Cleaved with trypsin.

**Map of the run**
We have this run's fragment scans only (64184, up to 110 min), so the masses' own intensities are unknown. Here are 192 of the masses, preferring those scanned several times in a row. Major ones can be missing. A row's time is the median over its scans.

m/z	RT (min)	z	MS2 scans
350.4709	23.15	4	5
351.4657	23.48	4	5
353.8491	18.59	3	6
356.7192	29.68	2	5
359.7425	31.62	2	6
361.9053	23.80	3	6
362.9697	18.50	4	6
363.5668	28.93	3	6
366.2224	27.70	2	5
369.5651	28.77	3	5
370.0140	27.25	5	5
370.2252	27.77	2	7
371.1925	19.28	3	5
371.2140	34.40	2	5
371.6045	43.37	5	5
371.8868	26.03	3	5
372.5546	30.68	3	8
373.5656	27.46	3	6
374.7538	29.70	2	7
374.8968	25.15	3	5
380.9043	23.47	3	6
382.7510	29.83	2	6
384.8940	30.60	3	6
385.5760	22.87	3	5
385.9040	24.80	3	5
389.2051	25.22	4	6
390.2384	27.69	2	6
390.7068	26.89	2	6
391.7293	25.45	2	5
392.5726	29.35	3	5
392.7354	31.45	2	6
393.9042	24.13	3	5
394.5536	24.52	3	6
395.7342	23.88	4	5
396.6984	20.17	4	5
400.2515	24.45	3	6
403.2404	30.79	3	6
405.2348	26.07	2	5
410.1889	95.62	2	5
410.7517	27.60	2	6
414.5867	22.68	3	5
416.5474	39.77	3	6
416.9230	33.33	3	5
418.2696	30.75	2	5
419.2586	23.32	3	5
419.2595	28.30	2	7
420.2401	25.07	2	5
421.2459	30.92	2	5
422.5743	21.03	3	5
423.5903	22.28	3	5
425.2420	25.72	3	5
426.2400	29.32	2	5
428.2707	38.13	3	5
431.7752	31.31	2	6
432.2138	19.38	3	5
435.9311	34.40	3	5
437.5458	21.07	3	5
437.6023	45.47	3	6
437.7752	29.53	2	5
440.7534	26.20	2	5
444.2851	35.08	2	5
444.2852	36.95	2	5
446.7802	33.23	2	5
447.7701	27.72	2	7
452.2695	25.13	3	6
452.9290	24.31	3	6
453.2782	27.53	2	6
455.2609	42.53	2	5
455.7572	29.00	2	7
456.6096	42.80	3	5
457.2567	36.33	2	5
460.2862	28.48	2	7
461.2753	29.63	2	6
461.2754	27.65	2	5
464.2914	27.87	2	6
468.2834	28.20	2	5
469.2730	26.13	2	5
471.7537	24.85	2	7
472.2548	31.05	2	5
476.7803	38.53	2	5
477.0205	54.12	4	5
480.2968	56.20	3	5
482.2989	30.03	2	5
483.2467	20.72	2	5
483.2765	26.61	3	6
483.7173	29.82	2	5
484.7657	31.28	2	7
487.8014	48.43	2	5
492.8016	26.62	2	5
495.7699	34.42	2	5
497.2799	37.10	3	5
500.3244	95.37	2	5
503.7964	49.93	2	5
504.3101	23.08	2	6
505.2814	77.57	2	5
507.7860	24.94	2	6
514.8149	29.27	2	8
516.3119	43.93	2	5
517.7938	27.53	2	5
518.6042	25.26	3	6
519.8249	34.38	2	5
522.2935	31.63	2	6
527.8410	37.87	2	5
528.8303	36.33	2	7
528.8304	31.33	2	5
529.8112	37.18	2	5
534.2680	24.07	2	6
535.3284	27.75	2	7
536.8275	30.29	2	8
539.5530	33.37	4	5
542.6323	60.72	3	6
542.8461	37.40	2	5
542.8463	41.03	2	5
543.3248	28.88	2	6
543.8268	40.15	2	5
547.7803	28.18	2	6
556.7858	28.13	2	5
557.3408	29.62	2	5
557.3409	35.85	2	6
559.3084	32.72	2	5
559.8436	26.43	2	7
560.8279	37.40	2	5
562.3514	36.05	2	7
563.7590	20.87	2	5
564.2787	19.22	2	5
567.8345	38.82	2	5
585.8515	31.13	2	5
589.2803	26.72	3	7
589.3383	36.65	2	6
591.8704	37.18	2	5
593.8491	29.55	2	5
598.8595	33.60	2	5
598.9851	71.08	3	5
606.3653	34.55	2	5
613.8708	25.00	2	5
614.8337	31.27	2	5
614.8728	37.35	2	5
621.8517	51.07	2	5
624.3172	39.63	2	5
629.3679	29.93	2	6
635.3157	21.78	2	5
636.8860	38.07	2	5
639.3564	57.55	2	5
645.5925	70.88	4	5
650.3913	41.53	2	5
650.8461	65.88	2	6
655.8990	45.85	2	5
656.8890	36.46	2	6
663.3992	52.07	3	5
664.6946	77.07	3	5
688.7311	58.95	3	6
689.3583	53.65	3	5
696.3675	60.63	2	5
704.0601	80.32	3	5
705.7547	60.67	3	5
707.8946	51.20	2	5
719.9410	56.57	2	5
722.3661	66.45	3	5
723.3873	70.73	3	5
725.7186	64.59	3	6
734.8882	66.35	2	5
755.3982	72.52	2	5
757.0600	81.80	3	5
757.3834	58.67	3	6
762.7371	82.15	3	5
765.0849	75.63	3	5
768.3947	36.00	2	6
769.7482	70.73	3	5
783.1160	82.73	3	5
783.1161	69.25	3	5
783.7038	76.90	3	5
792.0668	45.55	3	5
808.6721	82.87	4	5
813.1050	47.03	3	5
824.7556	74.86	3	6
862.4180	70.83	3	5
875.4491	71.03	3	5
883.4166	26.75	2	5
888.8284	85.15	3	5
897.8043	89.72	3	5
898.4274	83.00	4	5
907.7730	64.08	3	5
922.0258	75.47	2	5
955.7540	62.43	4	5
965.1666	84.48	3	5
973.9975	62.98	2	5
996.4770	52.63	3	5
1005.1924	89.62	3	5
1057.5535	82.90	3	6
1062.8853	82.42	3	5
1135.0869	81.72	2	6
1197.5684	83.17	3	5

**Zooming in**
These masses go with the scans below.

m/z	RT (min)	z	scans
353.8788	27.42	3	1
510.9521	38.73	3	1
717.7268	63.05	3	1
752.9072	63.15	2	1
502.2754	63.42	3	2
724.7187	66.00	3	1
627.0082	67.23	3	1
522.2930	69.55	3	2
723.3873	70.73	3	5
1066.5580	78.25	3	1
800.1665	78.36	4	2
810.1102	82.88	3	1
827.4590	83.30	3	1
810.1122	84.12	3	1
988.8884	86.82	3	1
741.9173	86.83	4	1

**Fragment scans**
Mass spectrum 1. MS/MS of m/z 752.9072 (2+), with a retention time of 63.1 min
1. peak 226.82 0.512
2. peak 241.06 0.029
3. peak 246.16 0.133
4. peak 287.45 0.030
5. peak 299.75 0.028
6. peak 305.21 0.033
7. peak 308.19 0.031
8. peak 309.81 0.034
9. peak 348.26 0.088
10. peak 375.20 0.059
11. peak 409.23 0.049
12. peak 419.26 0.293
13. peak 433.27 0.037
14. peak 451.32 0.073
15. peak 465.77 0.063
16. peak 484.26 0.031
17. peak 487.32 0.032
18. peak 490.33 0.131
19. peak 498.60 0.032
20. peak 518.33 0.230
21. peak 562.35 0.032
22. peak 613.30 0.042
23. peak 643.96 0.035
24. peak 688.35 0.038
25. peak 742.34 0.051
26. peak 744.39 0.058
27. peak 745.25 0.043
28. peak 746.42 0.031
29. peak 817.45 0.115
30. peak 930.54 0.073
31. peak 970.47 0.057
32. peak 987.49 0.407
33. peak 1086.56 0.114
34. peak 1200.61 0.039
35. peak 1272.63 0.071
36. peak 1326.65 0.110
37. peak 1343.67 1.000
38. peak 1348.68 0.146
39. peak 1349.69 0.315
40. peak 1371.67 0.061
Peaks accounted for: y2 at 246.16; y3 at 375.20; y6 at 688.35; y9 at 987.49; y10 at 1086.56; b1 at 419.26; b2 at 518.33; b4 at 746.42; b5 at 817.45; b6 at 930.54; y9-NH3 at 970.47; a2 at 490.33; precursor-NH3++ at 744.39; internal PMALA at 484.26; internal PMALAE at 613.30; cleaved tag at 305.21
ID: (+304.21)-NVPMALAEEAR
Estimated probability: 99%
Could also be: none

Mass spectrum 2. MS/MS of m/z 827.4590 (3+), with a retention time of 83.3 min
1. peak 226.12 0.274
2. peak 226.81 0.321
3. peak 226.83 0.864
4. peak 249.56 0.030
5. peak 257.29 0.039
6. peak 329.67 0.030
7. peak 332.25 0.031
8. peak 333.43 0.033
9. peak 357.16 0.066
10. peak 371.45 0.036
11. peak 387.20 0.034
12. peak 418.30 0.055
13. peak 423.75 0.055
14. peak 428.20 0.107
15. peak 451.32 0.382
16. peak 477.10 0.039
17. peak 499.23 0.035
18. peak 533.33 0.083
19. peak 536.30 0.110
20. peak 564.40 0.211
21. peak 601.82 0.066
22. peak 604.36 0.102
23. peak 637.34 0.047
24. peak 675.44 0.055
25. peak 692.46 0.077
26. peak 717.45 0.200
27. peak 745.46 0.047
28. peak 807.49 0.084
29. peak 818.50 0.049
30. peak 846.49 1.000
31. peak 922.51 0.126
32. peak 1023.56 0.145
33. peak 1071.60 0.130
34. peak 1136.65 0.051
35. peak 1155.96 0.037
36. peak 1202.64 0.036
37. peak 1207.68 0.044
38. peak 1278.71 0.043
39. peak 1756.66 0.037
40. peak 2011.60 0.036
Peaks accounted for: y1 at 451.32; y2 at 564.40; y3 at 692.46; y4 at 807.49; y5 at 922.51; y6 at 1023.56; y7 at 1136.65; y8 at 1207.68; y9 at 1278.71; b1 at 418.30; b2 at 533.33; b3 at 604.36; b4 at 717.45; b5 at 846.49; b7 at 1071.60; b8 at 1202.64; y3-NH3 at 675.44; a5 at 818.50; internal PQ at 226.12; internal PQM at 357.16; internal PQMA at 428.20; internal PQMAA at 499.23
ID: (+304.21)-IN(+0.98)ALEPQMAALTDDQLK(+304.21)
Estimated probability: 99%
Could also be: none

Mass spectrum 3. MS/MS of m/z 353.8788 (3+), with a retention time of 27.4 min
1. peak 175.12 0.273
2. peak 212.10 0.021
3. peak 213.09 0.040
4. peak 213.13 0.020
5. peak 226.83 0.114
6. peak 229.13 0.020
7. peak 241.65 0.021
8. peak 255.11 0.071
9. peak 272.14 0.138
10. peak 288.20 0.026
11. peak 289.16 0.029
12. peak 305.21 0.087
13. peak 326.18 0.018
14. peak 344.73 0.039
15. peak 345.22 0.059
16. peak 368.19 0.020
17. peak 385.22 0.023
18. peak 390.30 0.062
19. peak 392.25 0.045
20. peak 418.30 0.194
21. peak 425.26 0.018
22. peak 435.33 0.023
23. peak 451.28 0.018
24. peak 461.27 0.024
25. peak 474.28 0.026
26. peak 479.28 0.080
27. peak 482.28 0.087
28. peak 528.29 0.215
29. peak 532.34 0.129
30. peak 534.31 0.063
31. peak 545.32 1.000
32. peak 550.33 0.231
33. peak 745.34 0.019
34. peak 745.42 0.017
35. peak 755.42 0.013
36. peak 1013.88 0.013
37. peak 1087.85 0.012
Peaks accounted for: y1 at 175.12; y2 at 288.20; y3 at 425.26; y3++ at 213.13; y4 at 482.28; y4++ at 241.65; b1 at 392.25; b2 at 479.28; y6-NH3++ at 326.18; b2-H2O at 461.27; a2 at 451.28; cleaved tag at 305.21
ID: (+304.21)-SSVGHIR
Estimated probability: 99%
Could also be: none

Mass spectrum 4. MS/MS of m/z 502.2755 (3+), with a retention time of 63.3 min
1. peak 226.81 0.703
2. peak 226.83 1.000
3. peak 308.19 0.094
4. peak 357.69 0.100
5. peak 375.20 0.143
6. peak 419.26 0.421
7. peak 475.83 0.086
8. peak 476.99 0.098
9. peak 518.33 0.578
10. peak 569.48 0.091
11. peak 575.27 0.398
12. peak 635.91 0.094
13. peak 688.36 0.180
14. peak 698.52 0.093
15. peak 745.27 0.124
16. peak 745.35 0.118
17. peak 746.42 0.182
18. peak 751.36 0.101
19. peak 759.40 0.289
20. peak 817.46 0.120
Same neutral mass as scan 1, at another charge and at about the same time. The peaks in common include scan 1's b1, b2, b4, b5, y3 and y6.
Peaks accounted for: y3 at 375.20; y5 at 575.27; y6 at 688.36; y7 at 759.40; b1 at 419.26; b2 at 518.33; b4 at 746.42; b5 at 817.46
ID: (+304.21)-NVPMALAEEAR
Estimated probability: 99%
Could also be: none

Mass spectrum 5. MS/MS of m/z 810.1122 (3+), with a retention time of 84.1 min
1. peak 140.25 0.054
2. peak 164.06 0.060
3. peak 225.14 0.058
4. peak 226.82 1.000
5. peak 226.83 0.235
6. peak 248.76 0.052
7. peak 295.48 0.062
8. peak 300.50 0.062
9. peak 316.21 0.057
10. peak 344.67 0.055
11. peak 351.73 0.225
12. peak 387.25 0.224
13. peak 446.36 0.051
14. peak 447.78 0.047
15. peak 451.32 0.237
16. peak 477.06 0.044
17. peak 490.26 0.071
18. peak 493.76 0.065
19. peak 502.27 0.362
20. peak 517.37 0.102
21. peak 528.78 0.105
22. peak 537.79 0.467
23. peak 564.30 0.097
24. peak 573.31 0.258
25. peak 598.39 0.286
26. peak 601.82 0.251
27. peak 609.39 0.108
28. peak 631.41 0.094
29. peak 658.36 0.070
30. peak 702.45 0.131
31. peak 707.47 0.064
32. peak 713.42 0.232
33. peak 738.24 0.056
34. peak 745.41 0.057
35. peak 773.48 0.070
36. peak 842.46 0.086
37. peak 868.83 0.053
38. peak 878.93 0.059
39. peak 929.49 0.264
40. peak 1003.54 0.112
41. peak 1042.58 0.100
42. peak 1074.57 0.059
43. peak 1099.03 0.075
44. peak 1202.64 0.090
Peaks accounted for: y1 at 451.32; y2 at 598.39; y3 at 713.42; y4 at 842.46; y5 at 929.49; y6 at 1042.58; b2 at 517.37; b3 at 631.41; b4 at 702.45; b5 at 773.48; b7 at 1003.54; b8 at 1074.57; b10 at 1202.64
ID: (+304.21)-IVNAADDAAGLAISEN(+0.98)FK(+304.21)
Estimated probability: 99%
Could also be: none

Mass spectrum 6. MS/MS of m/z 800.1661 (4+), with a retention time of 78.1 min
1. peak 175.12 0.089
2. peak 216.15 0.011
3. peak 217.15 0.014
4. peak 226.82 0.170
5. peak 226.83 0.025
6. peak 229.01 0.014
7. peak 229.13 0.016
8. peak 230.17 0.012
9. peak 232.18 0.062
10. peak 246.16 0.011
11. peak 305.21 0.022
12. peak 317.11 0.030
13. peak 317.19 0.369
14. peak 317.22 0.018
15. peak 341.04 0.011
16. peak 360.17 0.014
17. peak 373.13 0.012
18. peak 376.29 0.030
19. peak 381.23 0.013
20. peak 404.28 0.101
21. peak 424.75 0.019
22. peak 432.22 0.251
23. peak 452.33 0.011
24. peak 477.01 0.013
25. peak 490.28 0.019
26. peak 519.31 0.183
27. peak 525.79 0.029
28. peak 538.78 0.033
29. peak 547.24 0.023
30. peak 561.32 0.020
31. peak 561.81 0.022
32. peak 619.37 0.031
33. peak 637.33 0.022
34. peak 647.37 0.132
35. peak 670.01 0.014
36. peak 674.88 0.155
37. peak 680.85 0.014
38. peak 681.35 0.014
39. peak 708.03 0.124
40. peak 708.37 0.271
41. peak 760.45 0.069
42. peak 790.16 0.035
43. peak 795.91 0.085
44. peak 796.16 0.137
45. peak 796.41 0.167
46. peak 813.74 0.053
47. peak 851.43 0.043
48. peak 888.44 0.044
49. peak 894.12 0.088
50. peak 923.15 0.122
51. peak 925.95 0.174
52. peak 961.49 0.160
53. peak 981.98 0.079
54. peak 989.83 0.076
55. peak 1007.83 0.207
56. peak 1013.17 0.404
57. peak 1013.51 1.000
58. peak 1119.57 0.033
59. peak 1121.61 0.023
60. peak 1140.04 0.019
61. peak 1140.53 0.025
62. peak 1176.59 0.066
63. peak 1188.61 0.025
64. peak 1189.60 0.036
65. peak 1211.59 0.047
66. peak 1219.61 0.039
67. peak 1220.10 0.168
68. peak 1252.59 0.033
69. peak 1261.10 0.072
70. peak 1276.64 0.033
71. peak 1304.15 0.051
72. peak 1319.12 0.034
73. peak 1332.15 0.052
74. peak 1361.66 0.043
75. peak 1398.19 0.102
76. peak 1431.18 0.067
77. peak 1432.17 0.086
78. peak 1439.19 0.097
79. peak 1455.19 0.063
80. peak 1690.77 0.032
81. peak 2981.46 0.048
Peaks accounted for: y1 at 175.12; y2 at 246.16; y3 at 317.19; y4 at 432.22; y5 at 547.24; y6++ at 490.28; y7++ at 525.79; y8 at 1121.61; y8++ at 561.32; y10++ at 674.88; y17+++ at 708.03; y20++ at 1219.61; b1 at 404.28; b2 at 519.31; b3 at 647.37; b4 at 760.45; y2-NH3 at 229.13; a1 at 376.29; a3 at 619.37; precursor-NH3++++ at 795.91; internal SND at 317.11; cleaved tag at 305.21; y8++ 13C at 561.81; y17+++ 13C at 708.37; precursor-NH3++++ 13C at 796.16; precursor-NH3++++ 13C2 at 796.41
ID: (+304.21)-VDQLSNDVNAMRSDVQAAK(+304.21)DDAAR
Estimated probability: 99%
Could also be: none

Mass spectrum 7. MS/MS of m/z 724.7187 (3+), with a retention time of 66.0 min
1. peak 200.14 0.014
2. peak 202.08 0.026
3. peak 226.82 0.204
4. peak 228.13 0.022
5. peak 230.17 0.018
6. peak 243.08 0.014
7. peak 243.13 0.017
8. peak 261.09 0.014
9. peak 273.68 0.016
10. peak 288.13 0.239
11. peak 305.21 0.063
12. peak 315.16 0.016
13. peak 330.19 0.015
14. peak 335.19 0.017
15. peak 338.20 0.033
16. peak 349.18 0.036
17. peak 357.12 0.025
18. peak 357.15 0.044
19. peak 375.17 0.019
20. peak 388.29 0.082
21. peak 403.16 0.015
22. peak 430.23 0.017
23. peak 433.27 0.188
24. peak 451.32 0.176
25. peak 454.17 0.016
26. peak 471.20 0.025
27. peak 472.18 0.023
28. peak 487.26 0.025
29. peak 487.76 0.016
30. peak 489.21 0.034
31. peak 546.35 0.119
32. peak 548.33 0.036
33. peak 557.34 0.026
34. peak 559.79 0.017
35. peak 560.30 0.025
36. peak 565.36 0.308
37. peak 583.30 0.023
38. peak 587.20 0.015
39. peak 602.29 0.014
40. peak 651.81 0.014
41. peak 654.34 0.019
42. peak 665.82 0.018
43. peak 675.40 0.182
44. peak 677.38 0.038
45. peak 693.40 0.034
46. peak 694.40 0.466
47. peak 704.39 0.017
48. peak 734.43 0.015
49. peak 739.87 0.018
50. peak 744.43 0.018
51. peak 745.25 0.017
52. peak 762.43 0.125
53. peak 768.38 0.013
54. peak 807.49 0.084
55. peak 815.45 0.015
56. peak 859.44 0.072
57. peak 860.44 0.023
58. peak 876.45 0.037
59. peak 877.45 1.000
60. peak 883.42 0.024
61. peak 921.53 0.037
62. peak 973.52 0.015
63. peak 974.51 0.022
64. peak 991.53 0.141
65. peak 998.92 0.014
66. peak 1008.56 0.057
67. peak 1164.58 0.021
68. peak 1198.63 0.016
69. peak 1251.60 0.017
Peaks accounted for: y1 at 451.32; y2 at 565.36; y3 at 694.40; y4 at 807.49; y5 at 921.53; y6 at 1008.56; y7 at 1198.63; b1 at 433.27; b2 at 546.35; b3 at 675.40; b4 at 762.43; b5 at 877.45; b6 at 974.51; b7 at 1164.58; b8 at 1251.60; y2-NH3 at 548.33; y3-NH3 at 677.38; y6-NH3 at 991.53; b4-H2O at 744.43; b5-H2O at 859.44; b5-NH3 at 860.44; a4 at 734.43; internal NI-CO at 200.14; internal SN at 202.08; internal NI at 228.13; internal LE at 243.13; internal PW(+3.99) at 288.13; internal SNI at 315.16; internal PW(+3.99)S-H2O at 357.15; internal PW(+3.99)S at 375.17; internal DPW(+3.99) at 403.16; internal PW(+3.99)SN at 489.21; internal PW(+3.99)SNI at 602.29; cleaved tag at 305.21
ID: (+304.21)-QLESDPW(+3.99)SNIENK(+304.21)
Estimated probability: 90%
Could also be: none

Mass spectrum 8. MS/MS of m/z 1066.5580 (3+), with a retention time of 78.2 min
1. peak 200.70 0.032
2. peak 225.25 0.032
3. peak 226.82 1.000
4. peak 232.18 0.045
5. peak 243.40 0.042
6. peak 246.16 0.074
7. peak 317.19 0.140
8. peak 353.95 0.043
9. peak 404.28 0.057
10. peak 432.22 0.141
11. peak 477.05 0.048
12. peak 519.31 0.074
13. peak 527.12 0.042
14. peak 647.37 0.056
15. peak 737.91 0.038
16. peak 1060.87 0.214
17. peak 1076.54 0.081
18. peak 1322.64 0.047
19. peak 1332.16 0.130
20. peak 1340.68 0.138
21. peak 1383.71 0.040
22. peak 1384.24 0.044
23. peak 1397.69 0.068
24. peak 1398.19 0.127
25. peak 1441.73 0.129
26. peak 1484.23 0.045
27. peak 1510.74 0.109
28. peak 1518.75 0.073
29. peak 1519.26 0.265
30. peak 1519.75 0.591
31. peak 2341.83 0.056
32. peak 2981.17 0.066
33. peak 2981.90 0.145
Same neutral mass as scan 6, at another charge and at about the same time. The peaks in common include scan 6's b1, b2, b3, y2, y3 and y4.
Peaks accounted for: y2 at 246.16; y3 at 317.19; y4 at 432.22; y23++ at 1397.69; b1 at 404.28; b2 at 519.31; b3 at 647.37; b7 at 1076.54; b20++ at 1383.71; precursor-NH3+++ at 1060.87; y23++ 13C at 1398.19
ID: (+304.21)-VDQLSNDVNAMRSDVQAAK(+304.21)DDAAR
Estimated probability: 90%
Could also be: none

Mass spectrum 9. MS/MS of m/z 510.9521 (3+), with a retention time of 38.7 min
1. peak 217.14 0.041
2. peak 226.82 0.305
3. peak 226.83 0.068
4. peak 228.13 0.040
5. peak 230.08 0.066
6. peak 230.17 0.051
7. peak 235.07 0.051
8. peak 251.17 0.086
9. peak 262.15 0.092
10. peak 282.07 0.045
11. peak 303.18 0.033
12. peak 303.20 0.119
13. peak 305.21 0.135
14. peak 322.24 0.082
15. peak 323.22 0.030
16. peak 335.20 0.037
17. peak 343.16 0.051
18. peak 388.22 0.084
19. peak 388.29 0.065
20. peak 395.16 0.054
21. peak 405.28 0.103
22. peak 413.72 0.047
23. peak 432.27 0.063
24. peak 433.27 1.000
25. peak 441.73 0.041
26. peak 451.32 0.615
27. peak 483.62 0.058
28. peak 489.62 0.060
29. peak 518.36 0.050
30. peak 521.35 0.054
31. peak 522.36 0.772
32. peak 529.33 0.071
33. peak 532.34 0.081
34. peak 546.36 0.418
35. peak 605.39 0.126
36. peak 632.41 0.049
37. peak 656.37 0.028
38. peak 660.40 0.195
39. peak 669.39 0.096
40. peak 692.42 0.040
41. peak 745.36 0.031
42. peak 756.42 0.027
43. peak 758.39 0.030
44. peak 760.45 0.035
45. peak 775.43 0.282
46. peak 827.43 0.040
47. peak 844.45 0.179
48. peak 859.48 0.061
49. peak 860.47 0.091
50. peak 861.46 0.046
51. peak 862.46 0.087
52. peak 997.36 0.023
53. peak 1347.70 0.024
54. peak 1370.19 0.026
Peaks accounted for: y1 at 451.32; y2 at 522.36; y3 at 669.39; y3++ at 335.20; y4 at 756.42; b1 at 433.27; b2 at 546.36; b3 at 660.40; b4 at 775.43; b5 at 862.46; y3-CH4SO at 605.39; y3-CH4SO++ at 303.20; y4-CH4SO at 692.42; b2-NH3 at 529.33; b4-NH3 at 758.39; b5-H2O at 844.45; a1 at 405.28; a2 at 518.36; a3 at 632.41; precursor-CH4SO+++ at 489.62; internal IN at 228.13; internal ND at 230.08; internal SM(+15.99) at 235.07; internal IND at 343.16; cleaved tag at 305.21
ID: (+304.21)-QINDSM(+15.99)AK(+304.21)
Estimated probability: 99%
Could also be: none

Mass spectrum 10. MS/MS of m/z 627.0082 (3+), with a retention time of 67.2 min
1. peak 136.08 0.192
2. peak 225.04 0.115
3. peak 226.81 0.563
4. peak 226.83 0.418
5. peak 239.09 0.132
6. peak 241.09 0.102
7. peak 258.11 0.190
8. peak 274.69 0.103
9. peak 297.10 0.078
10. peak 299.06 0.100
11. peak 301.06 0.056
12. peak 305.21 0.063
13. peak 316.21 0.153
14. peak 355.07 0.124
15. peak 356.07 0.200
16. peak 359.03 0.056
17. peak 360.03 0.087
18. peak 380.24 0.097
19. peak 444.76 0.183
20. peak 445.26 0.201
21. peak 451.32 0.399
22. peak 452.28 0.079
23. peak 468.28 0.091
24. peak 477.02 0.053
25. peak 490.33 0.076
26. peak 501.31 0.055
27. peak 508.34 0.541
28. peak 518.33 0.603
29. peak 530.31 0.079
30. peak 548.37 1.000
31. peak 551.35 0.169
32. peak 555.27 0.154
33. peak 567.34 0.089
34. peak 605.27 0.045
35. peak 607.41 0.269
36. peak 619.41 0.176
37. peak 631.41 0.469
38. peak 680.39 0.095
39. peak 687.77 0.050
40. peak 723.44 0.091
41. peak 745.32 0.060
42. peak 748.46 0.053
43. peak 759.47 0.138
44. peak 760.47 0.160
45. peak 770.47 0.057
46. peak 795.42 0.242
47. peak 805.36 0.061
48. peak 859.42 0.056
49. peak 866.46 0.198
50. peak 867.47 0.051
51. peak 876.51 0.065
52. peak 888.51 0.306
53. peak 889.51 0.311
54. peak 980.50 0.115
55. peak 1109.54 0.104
Peaks accounted for: y1 at 451.32; y2 at 508.34; y3 at 607.41; y4 at 770.47; b1 at 452.28; b2 at 551.35; b3 at 680.39; b4 at 795.42; b5 at 866.46; b6 at 980.50; b7 at 1109.54; y2-H2O at 490.33; Y immonium at 136.08; cleaved tag at 305.21
ID: (+304.21)-FVQ(+0.98)DANEYVGK(+304.21)
Estimated probability: 99%
Could also be: none

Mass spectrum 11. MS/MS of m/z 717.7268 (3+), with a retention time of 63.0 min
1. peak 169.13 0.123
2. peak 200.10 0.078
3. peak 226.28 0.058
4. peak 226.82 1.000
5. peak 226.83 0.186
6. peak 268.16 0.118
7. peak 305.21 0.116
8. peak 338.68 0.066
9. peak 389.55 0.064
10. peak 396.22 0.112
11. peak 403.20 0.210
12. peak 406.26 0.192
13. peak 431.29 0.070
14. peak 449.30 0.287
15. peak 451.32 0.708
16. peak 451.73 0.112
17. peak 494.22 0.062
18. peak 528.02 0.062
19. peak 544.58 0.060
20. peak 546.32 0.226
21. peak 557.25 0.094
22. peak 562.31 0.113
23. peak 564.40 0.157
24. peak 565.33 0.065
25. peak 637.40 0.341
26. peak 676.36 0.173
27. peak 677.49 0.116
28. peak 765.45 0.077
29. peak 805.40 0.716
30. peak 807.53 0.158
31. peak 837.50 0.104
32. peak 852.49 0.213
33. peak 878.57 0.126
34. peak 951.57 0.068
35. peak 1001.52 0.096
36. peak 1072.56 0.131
Peaks accounted for: y1 at 451.32; y2 at 637.40; y3 at 765.45; y4 at 852.49; y5 at 951.57; b2 at 562.31; b3 at 676.36; b4 at 805.40; b6 at 1001.52; b7 at 1072.56; a1 at 406.26; internal AQ at 200.10; internal PVA at 268.16; internal PVAQ at 396.22; cleaved tag at 305.21
ID: (+304.21)-EQNEPVAQVSQWK(+304.21)
Estimated probability: 99%
Could also be: none

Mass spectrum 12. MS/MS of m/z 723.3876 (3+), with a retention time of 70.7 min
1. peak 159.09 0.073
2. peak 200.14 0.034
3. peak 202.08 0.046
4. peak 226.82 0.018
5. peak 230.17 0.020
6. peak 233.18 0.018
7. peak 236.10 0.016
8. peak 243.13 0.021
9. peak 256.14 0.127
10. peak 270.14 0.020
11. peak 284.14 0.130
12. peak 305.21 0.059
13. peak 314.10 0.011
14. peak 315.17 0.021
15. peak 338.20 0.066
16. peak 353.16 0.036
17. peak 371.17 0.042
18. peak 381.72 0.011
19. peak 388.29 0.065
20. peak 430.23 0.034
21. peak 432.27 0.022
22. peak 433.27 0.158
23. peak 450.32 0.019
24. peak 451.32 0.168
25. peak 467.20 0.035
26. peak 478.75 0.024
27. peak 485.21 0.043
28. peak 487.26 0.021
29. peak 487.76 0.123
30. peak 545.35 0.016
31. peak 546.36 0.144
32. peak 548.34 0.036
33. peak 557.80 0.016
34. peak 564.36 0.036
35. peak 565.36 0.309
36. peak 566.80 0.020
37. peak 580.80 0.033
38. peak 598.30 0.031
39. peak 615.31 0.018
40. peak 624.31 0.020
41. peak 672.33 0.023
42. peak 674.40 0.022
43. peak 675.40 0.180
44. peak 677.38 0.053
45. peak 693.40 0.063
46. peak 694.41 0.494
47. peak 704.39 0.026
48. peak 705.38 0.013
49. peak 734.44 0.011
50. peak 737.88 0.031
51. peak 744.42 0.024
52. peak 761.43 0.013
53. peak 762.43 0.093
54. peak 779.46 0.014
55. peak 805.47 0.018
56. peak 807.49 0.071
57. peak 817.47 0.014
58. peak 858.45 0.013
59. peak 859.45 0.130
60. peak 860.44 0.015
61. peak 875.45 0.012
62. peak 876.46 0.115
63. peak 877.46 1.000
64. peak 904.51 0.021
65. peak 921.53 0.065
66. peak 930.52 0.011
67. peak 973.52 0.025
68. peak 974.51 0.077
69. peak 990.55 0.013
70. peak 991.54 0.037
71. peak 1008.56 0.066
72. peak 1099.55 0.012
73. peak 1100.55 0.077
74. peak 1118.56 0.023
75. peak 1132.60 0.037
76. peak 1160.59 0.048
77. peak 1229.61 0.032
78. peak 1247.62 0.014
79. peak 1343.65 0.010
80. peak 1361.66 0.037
Relative to scan 7, the neutral mass is about 3.99 Da lighter. Shared peaks include that scan's b5, b6, y1, y2, y3, y4, y5 and y6. Shifted by that mass: that scan's b7 to 1160.59, b8 to 1247.62.
Peaks accounted for: y1 at 451.32; y2 at 565.36; y3 at 694.41; y4 at 807.49; y5 at 921.53; y6 at 1008.56; b1 at 433.27; b2 at 546.36; b3 at 675.40; b4 at 762.43; b5 at 877.46; b6 at 974.51; b7 at 1160.59; b8 at 1247.62; b9 at 1361.66; y2-NH3 at 548.34; y3-NH3 at 677.38; y5-NH3 at 904.51; y6-H2O at 990.55; y6-NH3 at 991.54; b4-H2O at 744.42; b5-H2O at 859.45; b5-NH3 at 860.44; b8-H2O at 1229.61; b9-H2O at 1343.65; a4 at 734.44; a7 at 1132.60; internal SN at 202.08; internal LE at 243.13; internal PW-CO at 256.14; internal PW at 284.14; internal SNI at 315.17; internal PWS-H2O at 353.16; internal PWS at 371.17; internal PWSN at 485.21; internal PWSNI at 598.30; W immonium at 159.09; cleaved tag at 305.21
ID: (+304.21)-QLESDPWSNIENK(+304.21)
Estimated probability: 99%
Could also be: none

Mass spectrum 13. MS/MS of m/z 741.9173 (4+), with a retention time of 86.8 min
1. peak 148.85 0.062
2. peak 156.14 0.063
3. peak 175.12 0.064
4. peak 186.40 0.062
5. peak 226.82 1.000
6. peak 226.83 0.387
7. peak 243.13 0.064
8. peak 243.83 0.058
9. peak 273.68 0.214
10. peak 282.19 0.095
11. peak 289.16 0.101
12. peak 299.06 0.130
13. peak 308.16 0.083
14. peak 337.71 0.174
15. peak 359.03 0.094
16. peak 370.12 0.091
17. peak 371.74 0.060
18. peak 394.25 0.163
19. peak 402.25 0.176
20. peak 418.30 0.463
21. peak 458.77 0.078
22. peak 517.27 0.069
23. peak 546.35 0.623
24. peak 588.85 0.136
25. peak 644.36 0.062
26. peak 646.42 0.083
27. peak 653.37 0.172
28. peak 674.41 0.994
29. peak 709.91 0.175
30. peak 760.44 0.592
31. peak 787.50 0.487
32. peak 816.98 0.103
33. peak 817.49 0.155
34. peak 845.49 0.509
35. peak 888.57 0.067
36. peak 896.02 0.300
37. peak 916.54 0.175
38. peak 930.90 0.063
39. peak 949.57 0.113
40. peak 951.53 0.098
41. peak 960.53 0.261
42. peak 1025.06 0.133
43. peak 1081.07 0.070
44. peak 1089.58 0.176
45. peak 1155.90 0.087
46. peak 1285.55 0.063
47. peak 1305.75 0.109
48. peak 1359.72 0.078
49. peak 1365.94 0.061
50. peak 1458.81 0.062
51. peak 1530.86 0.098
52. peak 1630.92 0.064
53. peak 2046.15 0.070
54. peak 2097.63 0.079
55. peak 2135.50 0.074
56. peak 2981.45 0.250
Peaks accounted for: y1 at 175.12; y2 at 289.16; y3 at 402.25; y4 at 517.27; y5 at 949.57; y7++ at 588.85; y8 at 1305.75; y8++ at 653.37; y9++ at 709.91; y10++ at 760.44; y11++ at 816.98; y12++ at 845.49; y13++ at 896.02; y14++ at 960.53; y15++ at 1025.06; y16++ at 1089.58; b1 at 418.30; b2 at 546.35; b3 at 674.41; b4 at 787.50; b5 at 916.54; y14-H2O++ at 951.53; y16-NH3++ at 1081.07; a3 at 646.42; internal IE at 243.13; y11++ 13C at 817.49
ID: (+304.21)-LQQIEEETGLTIEQVK(+304.21)DINR
Estimated probability: 99%
Could also be: none

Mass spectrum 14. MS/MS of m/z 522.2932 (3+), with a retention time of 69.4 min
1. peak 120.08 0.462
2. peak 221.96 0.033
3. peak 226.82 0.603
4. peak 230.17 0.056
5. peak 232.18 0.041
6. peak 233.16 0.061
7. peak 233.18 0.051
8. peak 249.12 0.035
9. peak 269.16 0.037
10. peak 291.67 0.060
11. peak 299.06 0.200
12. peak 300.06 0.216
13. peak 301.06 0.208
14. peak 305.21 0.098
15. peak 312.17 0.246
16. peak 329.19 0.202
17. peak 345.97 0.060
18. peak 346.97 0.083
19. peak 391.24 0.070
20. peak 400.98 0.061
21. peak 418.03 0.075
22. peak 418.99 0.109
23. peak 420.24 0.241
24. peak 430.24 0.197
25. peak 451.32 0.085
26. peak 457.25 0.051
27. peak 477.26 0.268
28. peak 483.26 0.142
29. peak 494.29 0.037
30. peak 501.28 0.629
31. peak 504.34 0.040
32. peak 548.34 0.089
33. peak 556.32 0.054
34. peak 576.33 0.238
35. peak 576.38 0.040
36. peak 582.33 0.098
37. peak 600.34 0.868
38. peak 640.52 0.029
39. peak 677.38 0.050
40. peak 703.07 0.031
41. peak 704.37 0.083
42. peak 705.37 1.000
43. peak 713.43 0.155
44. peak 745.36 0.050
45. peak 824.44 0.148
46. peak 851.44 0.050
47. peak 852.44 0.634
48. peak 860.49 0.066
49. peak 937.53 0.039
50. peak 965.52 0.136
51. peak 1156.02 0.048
Peaks accounted for: y3 at 329.19; y4 at 430.24; y5 at 501.28; y6 at 600.34; y7 at 713.43; y8 at 860.49; b1 at 420.24; b2 at 477.26; b3 at 576.33; b4 at 705.37; b5 at 852.44; b6 at 965.52; y3-NH3 at 312.17; y5-H2O at 483.26; y6-H2O at 582.33; y6-H2O++ at 291.67; a3 at 548.34; a4 at 677.38; a5 at 824.44; a6 at 937.53; F immonium at 120.08; cleaved tag at 305.21
ID: (+304.21)-N(+0.98)GVEFIVATPGR
Estimated probability: 99%
Could also be: none

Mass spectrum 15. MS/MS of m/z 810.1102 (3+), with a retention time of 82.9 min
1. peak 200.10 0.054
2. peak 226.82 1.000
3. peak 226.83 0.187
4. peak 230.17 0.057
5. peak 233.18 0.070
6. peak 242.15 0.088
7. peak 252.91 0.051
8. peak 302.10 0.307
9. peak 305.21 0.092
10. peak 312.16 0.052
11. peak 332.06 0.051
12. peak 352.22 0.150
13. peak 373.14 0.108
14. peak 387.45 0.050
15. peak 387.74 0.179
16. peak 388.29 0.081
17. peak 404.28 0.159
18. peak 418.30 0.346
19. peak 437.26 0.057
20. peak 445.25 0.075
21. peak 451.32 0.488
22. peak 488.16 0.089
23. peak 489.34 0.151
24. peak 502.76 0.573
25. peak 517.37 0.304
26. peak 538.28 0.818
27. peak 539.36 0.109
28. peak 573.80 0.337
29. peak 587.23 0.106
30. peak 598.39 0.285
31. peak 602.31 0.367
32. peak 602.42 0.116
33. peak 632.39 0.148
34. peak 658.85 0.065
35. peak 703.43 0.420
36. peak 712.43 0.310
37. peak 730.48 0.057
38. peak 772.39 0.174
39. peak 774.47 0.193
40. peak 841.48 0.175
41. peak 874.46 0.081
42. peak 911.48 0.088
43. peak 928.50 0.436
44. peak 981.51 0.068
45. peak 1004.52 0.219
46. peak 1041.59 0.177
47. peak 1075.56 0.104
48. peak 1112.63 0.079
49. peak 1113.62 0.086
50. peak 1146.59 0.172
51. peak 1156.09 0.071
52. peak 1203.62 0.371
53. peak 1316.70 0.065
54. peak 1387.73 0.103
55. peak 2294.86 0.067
Same precursor as scan 5. A modification may sit on another residue here, which would move the fragments between the two sites. Shared peaks include that scan's b2, y1 and y2.
Peaks accounted for: y1 at 451.32; y2 at 598.39; y3 at 712.43; y4 at 841.48; y5 at 928.50; y6 at 1041.59; y7 at 1112.63; b1 at 418.30; b2 at 517.37; b3 at 632.39; b4 at 703.43; b5 at 774.47; b7 at 1004.52; b8 at 1075.56; b9 at 1146.59; b10 at 1203.62; b11 at 1316.70; b12 at 1387.73; y5-NH3 at 911.48; internal AAG at 200.10; internal AGL at 242.15; internal ADD at 302.10; internal N(+0.98)AAD at 373.14; cleaved tag at 305.21
ID: (+304.21)-IVN(+0.98)AADDAAGLAISENFK(+304.21)
Estimated probability: 99%
Could also be: none

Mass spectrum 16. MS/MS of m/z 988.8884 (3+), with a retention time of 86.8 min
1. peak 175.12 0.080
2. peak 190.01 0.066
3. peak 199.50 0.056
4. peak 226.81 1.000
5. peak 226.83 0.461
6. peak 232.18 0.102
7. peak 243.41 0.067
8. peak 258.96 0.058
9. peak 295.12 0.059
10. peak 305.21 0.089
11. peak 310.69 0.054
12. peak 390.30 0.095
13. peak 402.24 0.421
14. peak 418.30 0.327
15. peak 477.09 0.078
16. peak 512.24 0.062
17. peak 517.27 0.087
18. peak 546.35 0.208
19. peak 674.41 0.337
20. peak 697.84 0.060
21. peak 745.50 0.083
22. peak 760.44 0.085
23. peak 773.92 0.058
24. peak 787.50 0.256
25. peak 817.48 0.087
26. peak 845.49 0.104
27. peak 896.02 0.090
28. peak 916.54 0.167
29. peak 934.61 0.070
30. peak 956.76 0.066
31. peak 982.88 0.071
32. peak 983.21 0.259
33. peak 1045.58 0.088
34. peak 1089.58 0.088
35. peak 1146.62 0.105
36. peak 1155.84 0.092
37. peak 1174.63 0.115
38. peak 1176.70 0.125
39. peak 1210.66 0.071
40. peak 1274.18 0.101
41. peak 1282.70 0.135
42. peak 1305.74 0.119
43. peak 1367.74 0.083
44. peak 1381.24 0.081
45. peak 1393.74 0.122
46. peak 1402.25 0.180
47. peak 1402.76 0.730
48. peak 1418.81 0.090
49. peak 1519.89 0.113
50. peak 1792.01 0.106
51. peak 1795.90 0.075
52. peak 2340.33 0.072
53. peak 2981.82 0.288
Same neutral mass as scan 13, at another charge and at about the same time. Shared peaks include scan 13's y1, y3, y4, y8, y10++, y12++, y13++ and y16++.
Peaks accounted for: y1 at 175.12; y3 at 402.24; y4 at 517.27; y7 at 1176.70; y8 at 1305.74; y9 at 1418.81; y10++ at 760.44; y12++ at 845.49; y13++ at 896.02; y16++ at 1089.58; y19++ at 1274.18; b1 at 418.30; b2 at 546.35; b3 at 674.41; b4 at 787.50; b5 at 916.54; b6 at 1045.58; b7 at 1174.63; a1 at 390.30; precursor-H2O+++ at 982.88; precursor-NH3+++ at 983.21; cleaved tag at 305.21
ID: (+304.21)-LQQIEEETGLTIEQVK(+304.21)DINR
Estimated probability: 99%
Could also be: none

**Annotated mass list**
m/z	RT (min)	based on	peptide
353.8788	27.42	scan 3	(+304.21)-SSVGHIR
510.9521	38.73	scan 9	(+304.21)-QINDSM(+15.99)AK(+304.21)
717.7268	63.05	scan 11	(+304.21)-EQNEPVAQVSQWK(+304.21)
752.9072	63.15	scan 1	(+304.21)-NVPMALAEEAR
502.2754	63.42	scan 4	(+304.21)-NVPMALAEEAR
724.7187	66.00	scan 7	(+304.21)-QLESDPW(+3.99)SNIENK(+304.21)
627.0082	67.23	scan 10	(+304.21)-FVQ(+0.98)DANEYVGK(+304.21)
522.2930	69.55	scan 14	(+304.21)-N(+0.98)GVEFIVATPGR
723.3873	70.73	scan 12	(+304.21)-QLESDPWSNIENK(+304.21)
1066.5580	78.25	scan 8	(+304.21)-VDQLSNDVNAMRSDVQAAK(+304.21)DDAAR
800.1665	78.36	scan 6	(+304.21)-VDQLSNDVNAMRSDVQAAK(+304.21)DDAAR
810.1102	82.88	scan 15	(+304.21)-IVN(+0.98)AADDAAGLAISENFK(+304.21)
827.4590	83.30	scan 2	(+304.21)-IN(+0.98)ALEPQMAALTDDQLK(+304.21)
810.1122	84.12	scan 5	(+304.21)-IVNAADDAAGLAISEN(+0.98)FK(+304.21)
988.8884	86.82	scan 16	(+304.21)-LQQIEEETGLTIEQVK(+304.21)DINR
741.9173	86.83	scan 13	(+304.21)-LQQIEEETGLTIEQVK(+304.21)DINR